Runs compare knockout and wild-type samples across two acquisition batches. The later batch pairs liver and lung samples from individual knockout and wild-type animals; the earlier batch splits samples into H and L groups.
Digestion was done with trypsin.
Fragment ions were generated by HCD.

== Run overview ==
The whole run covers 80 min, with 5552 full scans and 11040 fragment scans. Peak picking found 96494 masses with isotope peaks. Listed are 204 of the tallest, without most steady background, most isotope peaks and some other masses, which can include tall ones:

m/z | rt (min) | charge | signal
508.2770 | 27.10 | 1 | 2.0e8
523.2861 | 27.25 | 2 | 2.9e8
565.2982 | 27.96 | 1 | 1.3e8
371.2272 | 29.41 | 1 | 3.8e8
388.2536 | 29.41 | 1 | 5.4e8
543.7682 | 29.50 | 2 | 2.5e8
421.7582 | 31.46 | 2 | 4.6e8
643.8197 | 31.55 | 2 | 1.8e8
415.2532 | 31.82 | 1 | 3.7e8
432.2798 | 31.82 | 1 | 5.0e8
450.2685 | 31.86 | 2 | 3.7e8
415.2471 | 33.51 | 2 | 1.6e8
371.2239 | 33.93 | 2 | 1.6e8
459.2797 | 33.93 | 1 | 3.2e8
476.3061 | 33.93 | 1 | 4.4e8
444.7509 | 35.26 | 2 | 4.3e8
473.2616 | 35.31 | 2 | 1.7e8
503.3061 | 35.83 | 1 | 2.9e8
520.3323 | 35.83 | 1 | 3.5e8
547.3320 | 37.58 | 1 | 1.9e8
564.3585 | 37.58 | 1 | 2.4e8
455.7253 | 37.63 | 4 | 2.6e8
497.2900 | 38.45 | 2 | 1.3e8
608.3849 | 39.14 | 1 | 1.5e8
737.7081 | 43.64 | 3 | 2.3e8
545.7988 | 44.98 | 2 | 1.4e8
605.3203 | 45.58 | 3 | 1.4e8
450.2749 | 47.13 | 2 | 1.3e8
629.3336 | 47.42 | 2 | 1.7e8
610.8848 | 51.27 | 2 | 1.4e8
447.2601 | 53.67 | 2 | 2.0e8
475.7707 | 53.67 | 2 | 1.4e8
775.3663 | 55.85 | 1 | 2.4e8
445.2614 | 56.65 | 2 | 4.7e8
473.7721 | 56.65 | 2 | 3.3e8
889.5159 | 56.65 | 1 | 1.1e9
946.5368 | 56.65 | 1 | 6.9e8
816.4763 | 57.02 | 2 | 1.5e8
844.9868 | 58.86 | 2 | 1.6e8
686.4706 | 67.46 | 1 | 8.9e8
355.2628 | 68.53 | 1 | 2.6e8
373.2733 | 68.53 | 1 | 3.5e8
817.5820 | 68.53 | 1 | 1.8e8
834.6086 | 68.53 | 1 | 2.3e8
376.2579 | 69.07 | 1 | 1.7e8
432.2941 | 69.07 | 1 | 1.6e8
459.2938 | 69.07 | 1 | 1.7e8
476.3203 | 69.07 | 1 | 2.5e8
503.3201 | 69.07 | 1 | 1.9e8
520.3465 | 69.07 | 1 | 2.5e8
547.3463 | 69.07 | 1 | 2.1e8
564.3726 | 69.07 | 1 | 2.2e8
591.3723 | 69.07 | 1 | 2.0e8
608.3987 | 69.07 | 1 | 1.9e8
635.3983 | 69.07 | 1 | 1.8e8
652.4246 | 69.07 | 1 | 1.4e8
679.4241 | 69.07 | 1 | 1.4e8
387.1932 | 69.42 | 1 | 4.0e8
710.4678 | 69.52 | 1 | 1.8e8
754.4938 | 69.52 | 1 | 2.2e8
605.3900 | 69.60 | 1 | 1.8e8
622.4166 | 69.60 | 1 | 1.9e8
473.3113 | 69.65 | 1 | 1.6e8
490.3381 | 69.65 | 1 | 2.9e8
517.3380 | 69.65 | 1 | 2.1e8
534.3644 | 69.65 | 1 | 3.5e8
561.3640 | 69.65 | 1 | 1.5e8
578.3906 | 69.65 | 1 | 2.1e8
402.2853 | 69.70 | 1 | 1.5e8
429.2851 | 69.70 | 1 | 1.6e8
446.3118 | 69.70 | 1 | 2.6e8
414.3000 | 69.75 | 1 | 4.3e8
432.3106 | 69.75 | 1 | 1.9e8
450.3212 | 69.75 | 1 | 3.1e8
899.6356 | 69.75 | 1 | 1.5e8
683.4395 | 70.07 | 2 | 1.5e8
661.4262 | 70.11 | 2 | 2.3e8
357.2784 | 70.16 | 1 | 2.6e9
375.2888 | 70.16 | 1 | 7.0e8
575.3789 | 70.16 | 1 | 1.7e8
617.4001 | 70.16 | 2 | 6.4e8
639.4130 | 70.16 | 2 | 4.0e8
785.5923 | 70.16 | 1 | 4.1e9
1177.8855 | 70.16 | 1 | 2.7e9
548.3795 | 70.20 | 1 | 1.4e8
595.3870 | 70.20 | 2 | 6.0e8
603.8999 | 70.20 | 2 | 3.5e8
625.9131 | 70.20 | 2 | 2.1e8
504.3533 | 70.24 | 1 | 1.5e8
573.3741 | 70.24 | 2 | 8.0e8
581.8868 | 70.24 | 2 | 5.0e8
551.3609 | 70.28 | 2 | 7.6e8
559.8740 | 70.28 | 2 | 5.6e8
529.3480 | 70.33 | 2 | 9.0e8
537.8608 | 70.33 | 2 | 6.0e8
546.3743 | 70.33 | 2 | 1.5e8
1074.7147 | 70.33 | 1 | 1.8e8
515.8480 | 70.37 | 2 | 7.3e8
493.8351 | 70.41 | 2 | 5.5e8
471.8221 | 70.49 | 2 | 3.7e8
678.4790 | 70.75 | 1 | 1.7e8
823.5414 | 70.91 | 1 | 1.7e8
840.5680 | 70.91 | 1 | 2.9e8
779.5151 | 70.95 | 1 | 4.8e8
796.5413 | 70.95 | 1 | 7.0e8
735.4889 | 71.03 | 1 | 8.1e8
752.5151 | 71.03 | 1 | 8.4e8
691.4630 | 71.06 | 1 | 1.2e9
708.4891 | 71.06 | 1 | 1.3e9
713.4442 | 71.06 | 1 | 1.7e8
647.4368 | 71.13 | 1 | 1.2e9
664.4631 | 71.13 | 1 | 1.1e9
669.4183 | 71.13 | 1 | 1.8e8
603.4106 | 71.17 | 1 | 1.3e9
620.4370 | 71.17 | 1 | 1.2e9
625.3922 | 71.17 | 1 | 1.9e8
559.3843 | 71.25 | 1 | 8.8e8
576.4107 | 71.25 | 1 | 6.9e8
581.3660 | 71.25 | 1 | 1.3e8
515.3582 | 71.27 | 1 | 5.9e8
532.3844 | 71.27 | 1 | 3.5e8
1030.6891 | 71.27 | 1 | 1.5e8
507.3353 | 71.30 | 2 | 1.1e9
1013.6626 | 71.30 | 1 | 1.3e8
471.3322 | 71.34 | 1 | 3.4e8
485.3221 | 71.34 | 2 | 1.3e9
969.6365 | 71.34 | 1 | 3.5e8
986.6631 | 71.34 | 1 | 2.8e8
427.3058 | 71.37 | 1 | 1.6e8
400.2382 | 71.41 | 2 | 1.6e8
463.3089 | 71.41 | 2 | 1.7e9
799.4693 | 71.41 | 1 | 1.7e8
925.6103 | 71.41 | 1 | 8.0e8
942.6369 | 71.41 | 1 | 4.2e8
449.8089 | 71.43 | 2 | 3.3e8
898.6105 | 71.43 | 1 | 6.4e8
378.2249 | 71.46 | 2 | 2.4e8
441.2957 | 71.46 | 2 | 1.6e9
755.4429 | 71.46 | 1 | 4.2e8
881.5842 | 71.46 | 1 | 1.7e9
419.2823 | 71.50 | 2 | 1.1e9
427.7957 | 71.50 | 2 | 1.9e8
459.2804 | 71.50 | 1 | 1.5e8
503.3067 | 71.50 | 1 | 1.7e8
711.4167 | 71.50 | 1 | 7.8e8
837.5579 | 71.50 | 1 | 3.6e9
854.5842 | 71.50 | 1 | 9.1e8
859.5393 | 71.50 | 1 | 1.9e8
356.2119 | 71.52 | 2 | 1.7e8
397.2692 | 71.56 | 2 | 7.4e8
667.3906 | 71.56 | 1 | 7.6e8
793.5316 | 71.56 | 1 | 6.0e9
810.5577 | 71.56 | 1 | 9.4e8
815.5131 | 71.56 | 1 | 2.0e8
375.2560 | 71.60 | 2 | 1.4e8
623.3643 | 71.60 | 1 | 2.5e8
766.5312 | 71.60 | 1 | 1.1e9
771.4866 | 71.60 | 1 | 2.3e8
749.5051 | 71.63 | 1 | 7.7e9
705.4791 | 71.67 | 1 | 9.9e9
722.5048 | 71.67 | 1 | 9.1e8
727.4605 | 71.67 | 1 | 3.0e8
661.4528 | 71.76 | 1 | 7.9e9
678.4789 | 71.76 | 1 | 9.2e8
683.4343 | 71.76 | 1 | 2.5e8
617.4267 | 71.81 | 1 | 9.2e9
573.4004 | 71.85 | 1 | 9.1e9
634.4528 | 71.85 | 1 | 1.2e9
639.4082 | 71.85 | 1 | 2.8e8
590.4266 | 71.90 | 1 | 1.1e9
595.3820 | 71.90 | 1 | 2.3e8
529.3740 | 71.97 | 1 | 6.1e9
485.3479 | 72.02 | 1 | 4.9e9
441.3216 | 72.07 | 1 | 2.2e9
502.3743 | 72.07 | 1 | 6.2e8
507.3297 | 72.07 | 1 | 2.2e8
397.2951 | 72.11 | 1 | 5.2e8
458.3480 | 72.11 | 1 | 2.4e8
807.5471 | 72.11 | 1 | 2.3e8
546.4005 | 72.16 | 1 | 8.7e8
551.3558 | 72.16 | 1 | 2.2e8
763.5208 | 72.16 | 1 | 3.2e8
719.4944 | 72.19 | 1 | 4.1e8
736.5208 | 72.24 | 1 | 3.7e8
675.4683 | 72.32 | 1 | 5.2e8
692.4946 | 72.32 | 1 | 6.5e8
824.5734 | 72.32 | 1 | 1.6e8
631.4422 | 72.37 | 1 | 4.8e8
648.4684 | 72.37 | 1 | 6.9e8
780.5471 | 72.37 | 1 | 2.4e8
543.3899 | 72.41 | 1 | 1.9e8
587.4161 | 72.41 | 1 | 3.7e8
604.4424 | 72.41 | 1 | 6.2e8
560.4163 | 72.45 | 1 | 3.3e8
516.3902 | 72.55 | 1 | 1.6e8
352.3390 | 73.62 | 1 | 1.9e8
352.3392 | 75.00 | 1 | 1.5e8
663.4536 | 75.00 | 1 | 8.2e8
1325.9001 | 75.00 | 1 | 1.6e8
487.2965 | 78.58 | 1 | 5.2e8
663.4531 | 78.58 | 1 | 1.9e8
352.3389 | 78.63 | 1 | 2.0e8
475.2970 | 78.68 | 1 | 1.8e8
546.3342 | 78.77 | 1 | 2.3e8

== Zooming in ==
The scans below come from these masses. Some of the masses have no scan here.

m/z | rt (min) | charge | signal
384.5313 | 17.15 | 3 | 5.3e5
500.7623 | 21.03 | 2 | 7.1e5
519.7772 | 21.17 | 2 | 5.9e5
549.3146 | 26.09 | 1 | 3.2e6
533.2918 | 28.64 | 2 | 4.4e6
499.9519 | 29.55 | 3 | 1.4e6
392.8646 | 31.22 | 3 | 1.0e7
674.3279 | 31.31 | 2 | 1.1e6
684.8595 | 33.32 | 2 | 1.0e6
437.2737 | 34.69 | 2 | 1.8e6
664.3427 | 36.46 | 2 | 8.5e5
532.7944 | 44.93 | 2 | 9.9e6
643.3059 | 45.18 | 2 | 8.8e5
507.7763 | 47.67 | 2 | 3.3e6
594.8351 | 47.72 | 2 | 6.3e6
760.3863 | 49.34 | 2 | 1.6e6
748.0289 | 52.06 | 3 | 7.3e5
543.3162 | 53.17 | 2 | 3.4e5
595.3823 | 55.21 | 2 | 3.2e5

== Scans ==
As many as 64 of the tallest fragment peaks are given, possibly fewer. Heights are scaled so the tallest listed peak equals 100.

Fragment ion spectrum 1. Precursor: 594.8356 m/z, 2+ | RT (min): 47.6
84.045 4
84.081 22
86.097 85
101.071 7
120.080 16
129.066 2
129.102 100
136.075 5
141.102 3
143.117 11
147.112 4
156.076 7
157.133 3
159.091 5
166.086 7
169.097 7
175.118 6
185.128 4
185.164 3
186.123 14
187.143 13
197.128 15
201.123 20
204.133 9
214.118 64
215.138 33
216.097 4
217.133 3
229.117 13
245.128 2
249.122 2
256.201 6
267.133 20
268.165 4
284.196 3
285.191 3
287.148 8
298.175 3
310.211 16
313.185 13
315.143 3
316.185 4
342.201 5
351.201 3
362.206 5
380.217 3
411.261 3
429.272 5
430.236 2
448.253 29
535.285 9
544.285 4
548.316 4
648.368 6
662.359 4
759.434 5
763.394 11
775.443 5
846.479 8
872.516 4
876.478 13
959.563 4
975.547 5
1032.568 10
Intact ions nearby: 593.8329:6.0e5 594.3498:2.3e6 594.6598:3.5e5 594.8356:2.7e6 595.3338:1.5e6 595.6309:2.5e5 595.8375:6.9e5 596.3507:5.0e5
Fragment annotation:
  147.112 y1 +K
  204.133 y2 +G
  351.201 y3 +F
  448.253 y4 +P
  535.285 y5 +S
  648.368 y6 +L
  763.394 y7 +D
  876.478 y8 +I
  975.547 y9 +V
  1032.568 y10 +G
  214.118 b2 +(cam)-VG
  313.185 b3 +V
  129.102 a1
  186.123 a2
  285.191 a3
  201.123 int. LS
  217.133 int. PF-CO
  229.117 int. ID
  245.128 int. PF
  298.175 int. LSP
  342.201 int. IDL
  84.081 K-NH3 immonium
  86.097 L/I immonium
  120.080 F immonium
Ranked matches:
  (cam)-VGVIDLSPFGK - probable, 85%
  another sequence or form - unlikely, 15%

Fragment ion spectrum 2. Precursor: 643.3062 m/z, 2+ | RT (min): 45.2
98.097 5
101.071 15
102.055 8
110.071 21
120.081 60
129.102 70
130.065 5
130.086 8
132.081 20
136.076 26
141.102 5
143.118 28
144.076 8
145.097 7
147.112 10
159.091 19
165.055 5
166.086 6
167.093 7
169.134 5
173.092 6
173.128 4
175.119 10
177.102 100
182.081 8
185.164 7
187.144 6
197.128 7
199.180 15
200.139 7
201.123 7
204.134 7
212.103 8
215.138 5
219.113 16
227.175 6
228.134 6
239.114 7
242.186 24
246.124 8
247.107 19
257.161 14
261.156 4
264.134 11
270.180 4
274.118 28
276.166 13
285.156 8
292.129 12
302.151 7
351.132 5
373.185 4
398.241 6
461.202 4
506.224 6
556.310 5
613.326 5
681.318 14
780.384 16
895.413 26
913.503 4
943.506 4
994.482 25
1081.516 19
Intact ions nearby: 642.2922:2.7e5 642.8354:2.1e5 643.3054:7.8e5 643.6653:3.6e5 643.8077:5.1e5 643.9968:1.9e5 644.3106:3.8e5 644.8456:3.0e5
Fragment annotation:
  175.119 y1 +R
  276.166 y2 +T
  681.318 y5 +FEE
  780.384 y6 +V
  895.413 y7 +D
  994.482 y8 +V
  1081.516 y9 +S
  292.129 b2 +(cam)-FS
  506.224 b4 +VD
  274.118 b2-H2O
  373.185 b3-H2O
  177.102 a1
  264.134 a2
  102.055 E immonium
  120.081 F immonium
Ranked matches:
  (cam)-FSVDVFEETR - likely, 80%
  another sequence or form - unlikely, 20%

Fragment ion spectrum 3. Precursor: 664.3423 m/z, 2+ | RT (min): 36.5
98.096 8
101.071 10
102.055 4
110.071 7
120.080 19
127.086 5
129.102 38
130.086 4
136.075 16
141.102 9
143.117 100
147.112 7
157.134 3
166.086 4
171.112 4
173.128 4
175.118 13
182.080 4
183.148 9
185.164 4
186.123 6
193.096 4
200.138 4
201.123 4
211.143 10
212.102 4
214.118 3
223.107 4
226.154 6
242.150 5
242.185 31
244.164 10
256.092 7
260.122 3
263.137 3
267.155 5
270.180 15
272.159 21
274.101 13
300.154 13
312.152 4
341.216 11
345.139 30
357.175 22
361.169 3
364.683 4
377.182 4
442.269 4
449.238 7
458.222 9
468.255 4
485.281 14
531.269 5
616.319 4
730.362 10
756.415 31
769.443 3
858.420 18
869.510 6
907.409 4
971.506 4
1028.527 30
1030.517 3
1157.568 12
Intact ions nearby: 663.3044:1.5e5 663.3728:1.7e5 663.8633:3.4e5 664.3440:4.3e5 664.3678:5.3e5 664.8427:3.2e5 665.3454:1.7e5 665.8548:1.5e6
Fragment annotation:
  175.118 y1 +R
  485.281 y4 +PNV
  616.319 y5 +M
  730.362 y6 +N
  858.420 y7 +Q
  971.506 y8 +I
  1028.527 y9 +G
  1157.568 y10 +E
  171.112 b1 +(cam)-I
  300.154 b2 +E
  357.175 b3 +G
  468.255 y4-NH3
  143.117 a1
  272.159 a2
  101.071 Q immonium
  102.055 E immonium
Ranked matches:
  (cam)-IEGIQNMPNVR - probable, 85%
  another sequence or form - unlikely, 15%

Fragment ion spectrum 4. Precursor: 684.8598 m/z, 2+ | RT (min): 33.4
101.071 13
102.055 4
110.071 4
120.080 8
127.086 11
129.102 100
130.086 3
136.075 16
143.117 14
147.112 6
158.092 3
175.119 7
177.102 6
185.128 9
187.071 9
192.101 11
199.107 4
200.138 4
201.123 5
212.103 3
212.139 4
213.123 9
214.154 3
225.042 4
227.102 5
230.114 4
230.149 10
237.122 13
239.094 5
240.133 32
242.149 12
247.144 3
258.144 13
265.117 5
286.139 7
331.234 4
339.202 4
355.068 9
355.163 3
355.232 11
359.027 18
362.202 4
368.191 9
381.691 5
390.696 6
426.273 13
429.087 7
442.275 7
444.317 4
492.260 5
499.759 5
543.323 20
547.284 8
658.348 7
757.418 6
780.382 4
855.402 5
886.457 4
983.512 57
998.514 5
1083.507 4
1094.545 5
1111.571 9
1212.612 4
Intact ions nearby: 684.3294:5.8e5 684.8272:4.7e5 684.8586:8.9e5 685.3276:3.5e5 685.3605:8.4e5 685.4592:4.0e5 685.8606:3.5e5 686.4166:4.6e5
Fragment annotation:
  175.119 y1 +R
  442.275 y4 +PLG
  543.323 y5 +T
  658.348 y6 +D
  757.418 y7 +V
  886.457 y8 +E
  983.512 y9 +P
  492.260 y9²⁺
  1111.571 y10 +Q
  1212.612 y11 +T
  258.144 b2 +(cam)-VT
  158.092 y1-NH3
  1094.545 y10-NH3
  547.284 y10-H2O²⁺
  240.133 b2-H2O
  368.191 b3-H2O
  129.102 a1
  230.149 a2
  199.107 int. TP
  212.103 int. TQ-H2O
  227.102 int. PE
  230.114 int. TQ
  101.071 Q immonium
  102.055 E immonium
Ranked matches:
  (cam)-VTQPEVDTPLGR - probable, 85%
  another sequence or form - unlikely, 15%

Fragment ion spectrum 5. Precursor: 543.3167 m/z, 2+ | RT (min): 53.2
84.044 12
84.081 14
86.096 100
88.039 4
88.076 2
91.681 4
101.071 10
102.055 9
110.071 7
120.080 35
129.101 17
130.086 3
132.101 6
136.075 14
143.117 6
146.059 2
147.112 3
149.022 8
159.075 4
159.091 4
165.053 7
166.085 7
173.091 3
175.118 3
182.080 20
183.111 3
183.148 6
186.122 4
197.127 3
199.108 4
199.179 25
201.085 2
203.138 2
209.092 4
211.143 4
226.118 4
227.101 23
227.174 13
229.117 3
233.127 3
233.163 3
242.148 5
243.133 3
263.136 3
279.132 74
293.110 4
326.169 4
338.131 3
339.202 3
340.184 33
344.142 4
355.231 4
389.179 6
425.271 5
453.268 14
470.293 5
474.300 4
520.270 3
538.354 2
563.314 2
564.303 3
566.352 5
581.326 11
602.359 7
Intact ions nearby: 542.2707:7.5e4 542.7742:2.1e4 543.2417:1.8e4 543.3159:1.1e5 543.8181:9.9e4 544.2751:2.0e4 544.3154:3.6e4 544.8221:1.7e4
Fragment annotation:
  182.080 y1 +Y
  279.132 y2 +P
  520.270 y4 +LQ
  227.174 b2 +LL
  453.268 b4 +PE
  566.352 b5 +L
  389.179 y3-H2O
  199.179 a2
  425.271 a4
  538.354 a5
  183.148 int. LP-CO
  199.108 int. PE-CO
  209.092 int. PE-H2O
  211.143 int. LP
  226.118 int. QP
  227.101 int. PE
  242.148 int. LQ
  243.133 int. EL
  339.202 int. LQP
  340.184 int. LPE
  355.231 int. LLQ
  581.326 int. PELLQ
  84.044 E-H2O immonium
  86.096 L/I immonium
  101.071 Q immonium
  102.055 E immonium
  136.075 Y immonium
Ranked matches:
  LLPELLQPY - confident, 98%

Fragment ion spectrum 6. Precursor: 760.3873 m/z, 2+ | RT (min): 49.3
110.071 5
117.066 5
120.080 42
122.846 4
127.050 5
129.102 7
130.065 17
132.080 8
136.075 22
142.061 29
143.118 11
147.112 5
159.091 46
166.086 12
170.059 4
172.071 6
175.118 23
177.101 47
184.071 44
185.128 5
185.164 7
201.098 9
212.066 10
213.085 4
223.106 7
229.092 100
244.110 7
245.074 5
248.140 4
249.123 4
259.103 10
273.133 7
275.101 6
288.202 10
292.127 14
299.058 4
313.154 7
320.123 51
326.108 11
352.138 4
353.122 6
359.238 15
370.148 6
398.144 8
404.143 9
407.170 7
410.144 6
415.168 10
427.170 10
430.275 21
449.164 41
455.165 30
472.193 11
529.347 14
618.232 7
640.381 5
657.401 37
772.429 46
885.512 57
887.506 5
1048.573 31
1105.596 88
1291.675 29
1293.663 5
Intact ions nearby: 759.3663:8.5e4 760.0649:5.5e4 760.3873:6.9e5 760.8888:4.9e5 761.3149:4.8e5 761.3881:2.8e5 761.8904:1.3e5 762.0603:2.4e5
Fragment annotation:
  175.118 y1 +R
  288.202 y2 +L
  359.238 y3 +A
  430.275 y4 +A
  529.347 y5 +V
  657.401 y6 +Q
  772.429 y7 +D
  885.512 y8 +L
  1048.573 y9 +Y
  1105.596 y10 +G
  1291.675 y11 +W
  229.092 b2 +(cam)-GN
  415.168 b3 +W
  472.193 b4 +G
  640.381 y6-NH3
  212.066 b2-NH3
  398.144 b3-NH3
  455.165 b4-NH3
  618.232 b5-NH3
  201.098 a2
  185.128 int. AL
  407.170 int. WGY
  136.075 Y immonium
  159.091 W immonium
Ranked matches:
  (cam)-GNWGYLDQVAALR - possible, 40%
  another sequence or form - possible, 60%

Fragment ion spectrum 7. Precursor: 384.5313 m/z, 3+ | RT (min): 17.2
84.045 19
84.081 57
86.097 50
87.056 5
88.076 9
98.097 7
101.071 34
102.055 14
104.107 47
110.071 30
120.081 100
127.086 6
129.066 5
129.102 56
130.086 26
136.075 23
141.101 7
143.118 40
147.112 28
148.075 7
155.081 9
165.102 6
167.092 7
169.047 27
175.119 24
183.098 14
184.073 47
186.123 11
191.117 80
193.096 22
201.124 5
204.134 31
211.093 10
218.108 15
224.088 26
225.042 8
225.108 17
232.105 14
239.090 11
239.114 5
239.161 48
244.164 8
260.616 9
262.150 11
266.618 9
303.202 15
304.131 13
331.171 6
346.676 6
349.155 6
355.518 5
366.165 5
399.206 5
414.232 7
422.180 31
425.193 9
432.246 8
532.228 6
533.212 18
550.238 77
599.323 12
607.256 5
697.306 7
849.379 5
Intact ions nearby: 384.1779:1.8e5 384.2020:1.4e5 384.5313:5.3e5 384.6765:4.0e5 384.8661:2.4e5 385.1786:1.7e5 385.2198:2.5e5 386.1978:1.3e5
Fragment annotation:
  147.112 y1 +K
  204.134 y2 +G
  303.202 y3 +V
  432.246 y4 +E
  355.518 y10³⁺
  232.105 b4²⁺
  260.616 b5²⁺ +G
  607.256 b6 +S
  304.131 b6²⁺
  849.379 b8 +LE
  425.193 b8²⁺
  129.102 y1-H2O
  130.086 y1-NH3
  186.123 y2-H2O
  414.232 y4-H2O
  84.045 E-H2O immonium
  84.081 K-NH3 immonium
  86.097 L/I immonium
  102.055 E immonium
  110.071 H immonium
Ranked matches:
  SHTHGSLEVGK - confident, 99%

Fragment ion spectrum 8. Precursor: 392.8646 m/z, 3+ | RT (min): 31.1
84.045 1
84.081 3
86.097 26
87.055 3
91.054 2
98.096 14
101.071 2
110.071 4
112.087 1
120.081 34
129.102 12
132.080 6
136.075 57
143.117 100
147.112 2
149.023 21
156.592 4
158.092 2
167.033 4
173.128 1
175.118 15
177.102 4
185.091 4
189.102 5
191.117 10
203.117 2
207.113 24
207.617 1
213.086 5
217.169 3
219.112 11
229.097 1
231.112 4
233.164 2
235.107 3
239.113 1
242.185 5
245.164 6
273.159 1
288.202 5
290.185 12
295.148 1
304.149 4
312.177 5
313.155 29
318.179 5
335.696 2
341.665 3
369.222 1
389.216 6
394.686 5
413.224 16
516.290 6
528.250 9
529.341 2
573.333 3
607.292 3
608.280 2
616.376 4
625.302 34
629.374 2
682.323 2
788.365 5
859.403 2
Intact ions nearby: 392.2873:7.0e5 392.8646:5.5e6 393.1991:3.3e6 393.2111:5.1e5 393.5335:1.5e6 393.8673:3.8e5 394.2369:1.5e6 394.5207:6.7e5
Fragment annotation: none made
Ranked matches: none found

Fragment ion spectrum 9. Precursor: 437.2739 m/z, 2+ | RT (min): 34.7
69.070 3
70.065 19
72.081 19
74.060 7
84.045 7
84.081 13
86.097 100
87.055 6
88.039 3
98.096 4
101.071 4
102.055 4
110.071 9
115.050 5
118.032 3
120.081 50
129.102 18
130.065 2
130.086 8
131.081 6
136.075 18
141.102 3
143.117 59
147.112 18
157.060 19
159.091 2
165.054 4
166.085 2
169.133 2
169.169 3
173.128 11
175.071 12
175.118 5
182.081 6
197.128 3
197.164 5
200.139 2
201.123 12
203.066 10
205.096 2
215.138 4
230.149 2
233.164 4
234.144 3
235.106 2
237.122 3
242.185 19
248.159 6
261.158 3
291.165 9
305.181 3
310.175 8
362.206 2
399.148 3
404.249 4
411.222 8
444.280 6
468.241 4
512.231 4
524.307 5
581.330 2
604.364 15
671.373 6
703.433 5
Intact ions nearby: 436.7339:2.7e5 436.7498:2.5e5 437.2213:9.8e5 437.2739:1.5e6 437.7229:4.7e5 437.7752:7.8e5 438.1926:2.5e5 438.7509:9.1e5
Fragment annotation:
  147.112 y1 +K
  234.144 y2 +S
  291.165 y3 +G
  404.249 y4 +I
  604.364 y6 +SL
  703.433 y7 +V
  129.102 y1-H2O
  130.086 y1-NH3
  143.117 a1
  242.185 a2
  173.128 int. SL-CO
  201.123 int. SL
  72.081 V immonium
  84.081 K-NH3 immonium
  86.097 L/I immonium
Ranked matches:
  (cam)-LVSLIGSK - likely, 75%
  another sequence or form - unlikely, 25%

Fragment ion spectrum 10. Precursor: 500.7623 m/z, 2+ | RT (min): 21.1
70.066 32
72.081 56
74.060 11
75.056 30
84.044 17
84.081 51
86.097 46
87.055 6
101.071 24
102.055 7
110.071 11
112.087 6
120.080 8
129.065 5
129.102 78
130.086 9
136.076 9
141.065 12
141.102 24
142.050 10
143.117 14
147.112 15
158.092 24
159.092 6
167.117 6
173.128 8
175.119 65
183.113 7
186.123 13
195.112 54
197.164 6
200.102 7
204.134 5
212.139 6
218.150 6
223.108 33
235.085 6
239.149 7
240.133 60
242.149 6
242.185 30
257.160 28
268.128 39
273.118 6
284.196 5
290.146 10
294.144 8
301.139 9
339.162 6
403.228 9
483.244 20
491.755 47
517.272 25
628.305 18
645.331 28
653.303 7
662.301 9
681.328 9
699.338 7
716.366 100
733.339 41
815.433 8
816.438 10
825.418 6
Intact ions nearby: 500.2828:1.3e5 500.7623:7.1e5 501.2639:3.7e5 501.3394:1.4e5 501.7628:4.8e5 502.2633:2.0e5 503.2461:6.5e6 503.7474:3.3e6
Fragment annotation:
  175.119 y1 +R
  290.146 y2 +D
  403.228 y3 +L
  517.272 y4 +N
  645.331 y5 +Q
  716.366 y6 +A
  815.433 y7 +V
  273.118 y2-NH3
  628.305 y5-NH3
  699.338 y6-NH3
  268.128 b2-NH3
  339.162 b3-NH3
  158.092 a1
  257.160 a2
  491.755 precursor-H2O²⁺
  200.102 int. AQ
  72.081 V immonium
  84.044 Q-NH3 immonium
  86.097 L/I immonium
  87.055 N immonium
  101.071 Q immonium
  112.087 R-NH3 immonium
Ranked matches:
  (cam)-QVAQNLDR - likely, 75%
  another sequence or form - unlikely, 25%

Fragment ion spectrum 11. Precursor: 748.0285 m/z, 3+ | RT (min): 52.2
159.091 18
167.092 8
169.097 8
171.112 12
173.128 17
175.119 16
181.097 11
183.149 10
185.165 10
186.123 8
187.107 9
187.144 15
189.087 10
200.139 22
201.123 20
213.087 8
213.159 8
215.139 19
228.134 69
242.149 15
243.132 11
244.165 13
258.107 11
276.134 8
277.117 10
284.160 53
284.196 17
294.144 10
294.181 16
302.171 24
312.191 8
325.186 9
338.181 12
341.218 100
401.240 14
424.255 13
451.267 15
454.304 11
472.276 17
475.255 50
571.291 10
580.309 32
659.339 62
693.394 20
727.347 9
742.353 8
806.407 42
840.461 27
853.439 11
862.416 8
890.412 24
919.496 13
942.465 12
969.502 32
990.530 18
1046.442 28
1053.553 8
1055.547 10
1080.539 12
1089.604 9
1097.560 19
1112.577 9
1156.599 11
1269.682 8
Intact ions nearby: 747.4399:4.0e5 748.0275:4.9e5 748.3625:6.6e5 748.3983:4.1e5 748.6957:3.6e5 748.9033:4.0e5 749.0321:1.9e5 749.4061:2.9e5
Fragment annotation:
  175.119 y1 +R
  338.181 y2 +Y
  451.267 y3 +I
  580.309 y4 +E
  693.394 y5 +L
  840.461 y6 +F
  969.502 y7 +E
  1097.560 y8 +Q
  325.186 b3 +(cam)-APV
  424.255 b4 +V
  571.291 b5 +M(ox)
  1046.442 b10
  1080.539 y8-NH3
  742.353 precursor-NH3³⁺
Ranked matches:
  (cam)-APVVM(ox)GSSEDVQEFLEIYR - possible, 60%
  another sequence or form - possible, 40%

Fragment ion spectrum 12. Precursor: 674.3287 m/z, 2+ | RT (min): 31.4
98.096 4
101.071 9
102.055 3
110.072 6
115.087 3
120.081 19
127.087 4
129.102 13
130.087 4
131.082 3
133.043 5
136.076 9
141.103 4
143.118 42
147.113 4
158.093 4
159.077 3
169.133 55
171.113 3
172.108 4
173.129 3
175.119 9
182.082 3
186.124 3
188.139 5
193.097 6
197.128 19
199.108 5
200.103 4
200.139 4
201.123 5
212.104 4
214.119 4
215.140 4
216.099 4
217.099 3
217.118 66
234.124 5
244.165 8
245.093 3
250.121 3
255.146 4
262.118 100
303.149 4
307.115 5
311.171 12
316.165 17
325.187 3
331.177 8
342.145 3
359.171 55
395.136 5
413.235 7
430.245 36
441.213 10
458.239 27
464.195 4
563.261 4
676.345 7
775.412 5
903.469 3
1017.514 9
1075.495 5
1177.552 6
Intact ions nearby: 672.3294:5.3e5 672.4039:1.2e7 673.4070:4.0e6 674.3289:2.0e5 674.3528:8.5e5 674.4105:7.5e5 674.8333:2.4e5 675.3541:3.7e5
Fragment annotation:
  175.119 y1 +R
  464.195 y3 +C(cam)E
  563.261 y4 +V
  676.345 y5 +L
  775.412 y6 +V
  903.469 y7 +Q
  1017.514 y8 +N
  1177.552 y9 +C(cam)
  171.113 b1 +(cam)-I
  158.093 y1-NH3
  143.118 a1
  303.149 a2
  101.071 Q immonium
  102.055 E immonium
  133.043 C(cam) immonium
Ranked matches:
  (cam)-IC(cam)NQVLVC(cam)ER - possible, 40%
  another sequence or form - possible, 60%

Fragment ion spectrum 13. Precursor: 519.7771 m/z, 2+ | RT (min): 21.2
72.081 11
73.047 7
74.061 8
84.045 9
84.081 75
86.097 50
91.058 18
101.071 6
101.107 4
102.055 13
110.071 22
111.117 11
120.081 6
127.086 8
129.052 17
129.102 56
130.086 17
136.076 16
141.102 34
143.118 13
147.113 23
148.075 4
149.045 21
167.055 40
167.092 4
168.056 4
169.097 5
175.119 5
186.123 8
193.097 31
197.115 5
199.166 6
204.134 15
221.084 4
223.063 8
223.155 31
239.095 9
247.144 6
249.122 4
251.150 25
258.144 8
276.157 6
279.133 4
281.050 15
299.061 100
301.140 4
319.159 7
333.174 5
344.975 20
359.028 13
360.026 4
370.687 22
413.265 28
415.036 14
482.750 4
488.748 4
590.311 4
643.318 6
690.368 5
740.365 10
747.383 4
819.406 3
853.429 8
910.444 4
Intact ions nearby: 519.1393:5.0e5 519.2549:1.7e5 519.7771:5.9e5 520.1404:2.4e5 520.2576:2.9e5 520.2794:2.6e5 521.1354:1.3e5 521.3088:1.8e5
Fragment annotation:
  147.113 y1 +K
  276.157 y2 +E
  690.368 y6
  853.429 y7 +Y
  186.123 b1 +(cam)-K
  129.102 y1-H2O
  130.086 y1-NH3
  258.144 y2-H2O
  74.061 T immonium
  84.045 E-H2O immonium
  84.081 K-NH3 immonium
  86.097 L/I immonium
  101.107 K immonium
  102.055 E immonium
  136.076 Y immonium
Ranked matches:
  (cam)-KYEATLEK - unlikely, 35%
  another sequence or form - likely, 65%

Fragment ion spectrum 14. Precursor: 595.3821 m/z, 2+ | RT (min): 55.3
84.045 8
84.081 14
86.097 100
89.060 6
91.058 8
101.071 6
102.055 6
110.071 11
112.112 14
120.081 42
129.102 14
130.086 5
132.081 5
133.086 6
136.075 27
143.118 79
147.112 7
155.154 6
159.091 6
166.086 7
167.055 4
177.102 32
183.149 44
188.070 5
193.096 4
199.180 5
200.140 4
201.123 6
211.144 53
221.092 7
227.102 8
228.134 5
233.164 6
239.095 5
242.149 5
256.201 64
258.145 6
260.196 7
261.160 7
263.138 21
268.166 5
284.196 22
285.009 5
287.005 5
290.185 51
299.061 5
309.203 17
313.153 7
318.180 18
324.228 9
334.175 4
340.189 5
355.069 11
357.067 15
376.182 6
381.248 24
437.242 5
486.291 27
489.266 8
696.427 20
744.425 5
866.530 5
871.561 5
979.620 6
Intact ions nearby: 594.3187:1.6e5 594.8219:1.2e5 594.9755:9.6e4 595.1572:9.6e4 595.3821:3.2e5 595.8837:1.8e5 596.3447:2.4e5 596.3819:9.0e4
Fragment annotation: none made
Ranked matches: no reliable match

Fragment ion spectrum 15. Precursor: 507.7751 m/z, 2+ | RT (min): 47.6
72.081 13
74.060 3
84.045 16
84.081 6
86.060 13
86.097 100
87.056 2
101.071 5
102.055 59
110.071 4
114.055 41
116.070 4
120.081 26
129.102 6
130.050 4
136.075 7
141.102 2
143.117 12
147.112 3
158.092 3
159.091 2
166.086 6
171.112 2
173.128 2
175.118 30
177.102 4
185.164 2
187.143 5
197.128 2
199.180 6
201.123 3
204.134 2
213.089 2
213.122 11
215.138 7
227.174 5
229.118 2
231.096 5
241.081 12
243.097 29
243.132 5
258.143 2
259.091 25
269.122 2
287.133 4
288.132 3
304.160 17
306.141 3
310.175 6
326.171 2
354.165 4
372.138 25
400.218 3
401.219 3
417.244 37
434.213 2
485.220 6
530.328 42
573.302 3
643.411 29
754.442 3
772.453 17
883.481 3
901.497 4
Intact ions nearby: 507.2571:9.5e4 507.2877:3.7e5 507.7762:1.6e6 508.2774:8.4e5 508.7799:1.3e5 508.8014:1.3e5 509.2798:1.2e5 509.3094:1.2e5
Fragment annotation:
  175.118 y1 +R
  304.160 y2 +E
  417.244 y3 +L
  530.328 y4 +L
  643.411 y5 +L
  772.453 y6 +E
  901.497 y7 +E
  114.055 b1 +(ac)-A
  243.097 b2 +E
  372.138 b3 +E
  485.220 b4 +L
  158.092 y1-NH3
  287.133 y2-NH3
  400.218 y3-NH3
  754.442 y6-H2O
  883.481 y7-H2O
  86.060 a1
  199.180 int. LL-CO
  215.138 int. EL-CO
  227.174 int. LL
  231.096 int. EE-CO
  241.081 int. EE-H2O
  243.132 int. EL
  259.091 int. EE
  84.045 E-H2O immonium
  86.097 L/I immonium
  102.055 E immonium
Ranked matches:
  (ac)-AEELLLER - confident, 99%

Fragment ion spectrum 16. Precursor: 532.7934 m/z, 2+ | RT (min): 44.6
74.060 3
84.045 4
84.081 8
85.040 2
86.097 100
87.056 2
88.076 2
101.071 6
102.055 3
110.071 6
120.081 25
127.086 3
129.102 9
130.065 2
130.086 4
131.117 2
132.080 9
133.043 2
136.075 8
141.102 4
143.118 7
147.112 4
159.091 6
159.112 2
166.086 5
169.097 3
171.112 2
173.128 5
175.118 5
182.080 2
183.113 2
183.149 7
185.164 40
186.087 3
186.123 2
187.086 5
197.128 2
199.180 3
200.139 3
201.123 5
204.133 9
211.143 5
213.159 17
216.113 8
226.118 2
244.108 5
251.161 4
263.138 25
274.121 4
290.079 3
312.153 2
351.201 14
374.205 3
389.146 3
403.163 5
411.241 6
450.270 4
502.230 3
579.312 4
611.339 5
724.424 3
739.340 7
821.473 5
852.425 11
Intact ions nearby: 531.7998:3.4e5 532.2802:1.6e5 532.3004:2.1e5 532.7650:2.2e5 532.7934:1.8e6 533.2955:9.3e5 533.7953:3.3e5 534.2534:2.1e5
Fragment annotation: none made
Ranked matches: unassigned

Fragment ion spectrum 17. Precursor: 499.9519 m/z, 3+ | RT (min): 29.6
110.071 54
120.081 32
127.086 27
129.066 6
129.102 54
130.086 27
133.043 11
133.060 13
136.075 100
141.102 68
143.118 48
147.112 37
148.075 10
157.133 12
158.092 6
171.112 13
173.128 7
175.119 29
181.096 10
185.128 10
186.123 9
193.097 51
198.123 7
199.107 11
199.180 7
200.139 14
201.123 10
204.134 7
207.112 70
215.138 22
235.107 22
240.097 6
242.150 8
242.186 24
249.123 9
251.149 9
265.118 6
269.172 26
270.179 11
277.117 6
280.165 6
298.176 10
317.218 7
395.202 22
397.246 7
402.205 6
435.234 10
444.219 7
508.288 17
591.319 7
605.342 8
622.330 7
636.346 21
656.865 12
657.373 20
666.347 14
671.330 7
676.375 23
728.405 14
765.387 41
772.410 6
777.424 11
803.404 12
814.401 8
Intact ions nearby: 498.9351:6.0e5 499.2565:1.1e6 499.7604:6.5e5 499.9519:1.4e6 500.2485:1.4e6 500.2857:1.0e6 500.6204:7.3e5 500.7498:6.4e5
Fragment annotation:
  147.112 y1 +K
  317.218 y3 +AV
  666.347 y6 +GYE
  803.404 y7 +H
  402.205 y7²⁺
  508.288 y9²⁺ +VL
  656.865 y12²⁺ +PTV
  186.123 b1 +(cam)-K
  242.150 b4²⁺ +PTV
  591.319 b10²⁺
  676.375 b12²⁺ +AV
  129.102 y1-H2O
  130.086 y1-NH3
  280.165 int. PTV-H2O
  298.176 int. PTV
  397.246 int. PTVV
  110.071 H immonium
  136.075 Y immonium
Ranked matches:
  (cam)-KPTVVLHGYEAVK - likely, 70%
  K(cam)PTVVLHGYEAVK - unlikely, 15%

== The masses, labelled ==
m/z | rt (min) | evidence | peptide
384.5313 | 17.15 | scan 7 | SHTHGSLEVGK
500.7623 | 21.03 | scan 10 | (cam)-QVAQNLDR (uncertain)
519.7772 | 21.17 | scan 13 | (cam)-KYEATLEK (only a guess)
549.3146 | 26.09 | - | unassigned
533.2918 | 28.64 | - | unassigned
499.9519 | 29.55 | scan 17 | (cam)-KPTVVLHGYEAVK (site uncertain)
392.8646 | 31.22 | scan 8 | unassigned
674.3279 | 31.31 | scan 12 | (cam)-IC(cam)NQVLVC(cam)ER (only a guess)
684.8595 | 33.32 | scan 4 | (cam)-VTQPEVDTPLGR
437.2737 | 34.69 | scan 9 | (cam)-LVSLIGSK (uncertain)
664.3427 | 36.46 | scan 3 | (cam)-IEGIQNMPNVR
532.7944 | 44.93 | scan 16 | unassigned
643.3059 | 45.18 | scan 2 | (cam)-FSVDVFEETR (uncertain)
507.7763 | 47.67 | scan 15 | (ac)-AEELLLER
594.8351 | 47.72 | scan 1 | (cam)-VGVIDLSPFGK
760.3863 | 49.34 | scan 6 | (cam)-GNWGYLDQVAALR (only a guess)
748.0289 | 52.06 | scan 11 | (cam)-APVVM(ox)GSSEDVQEFLEIYR (uncertain)
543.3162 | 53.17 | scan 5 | LLPELLQPY
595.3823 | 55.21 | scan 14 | unassigned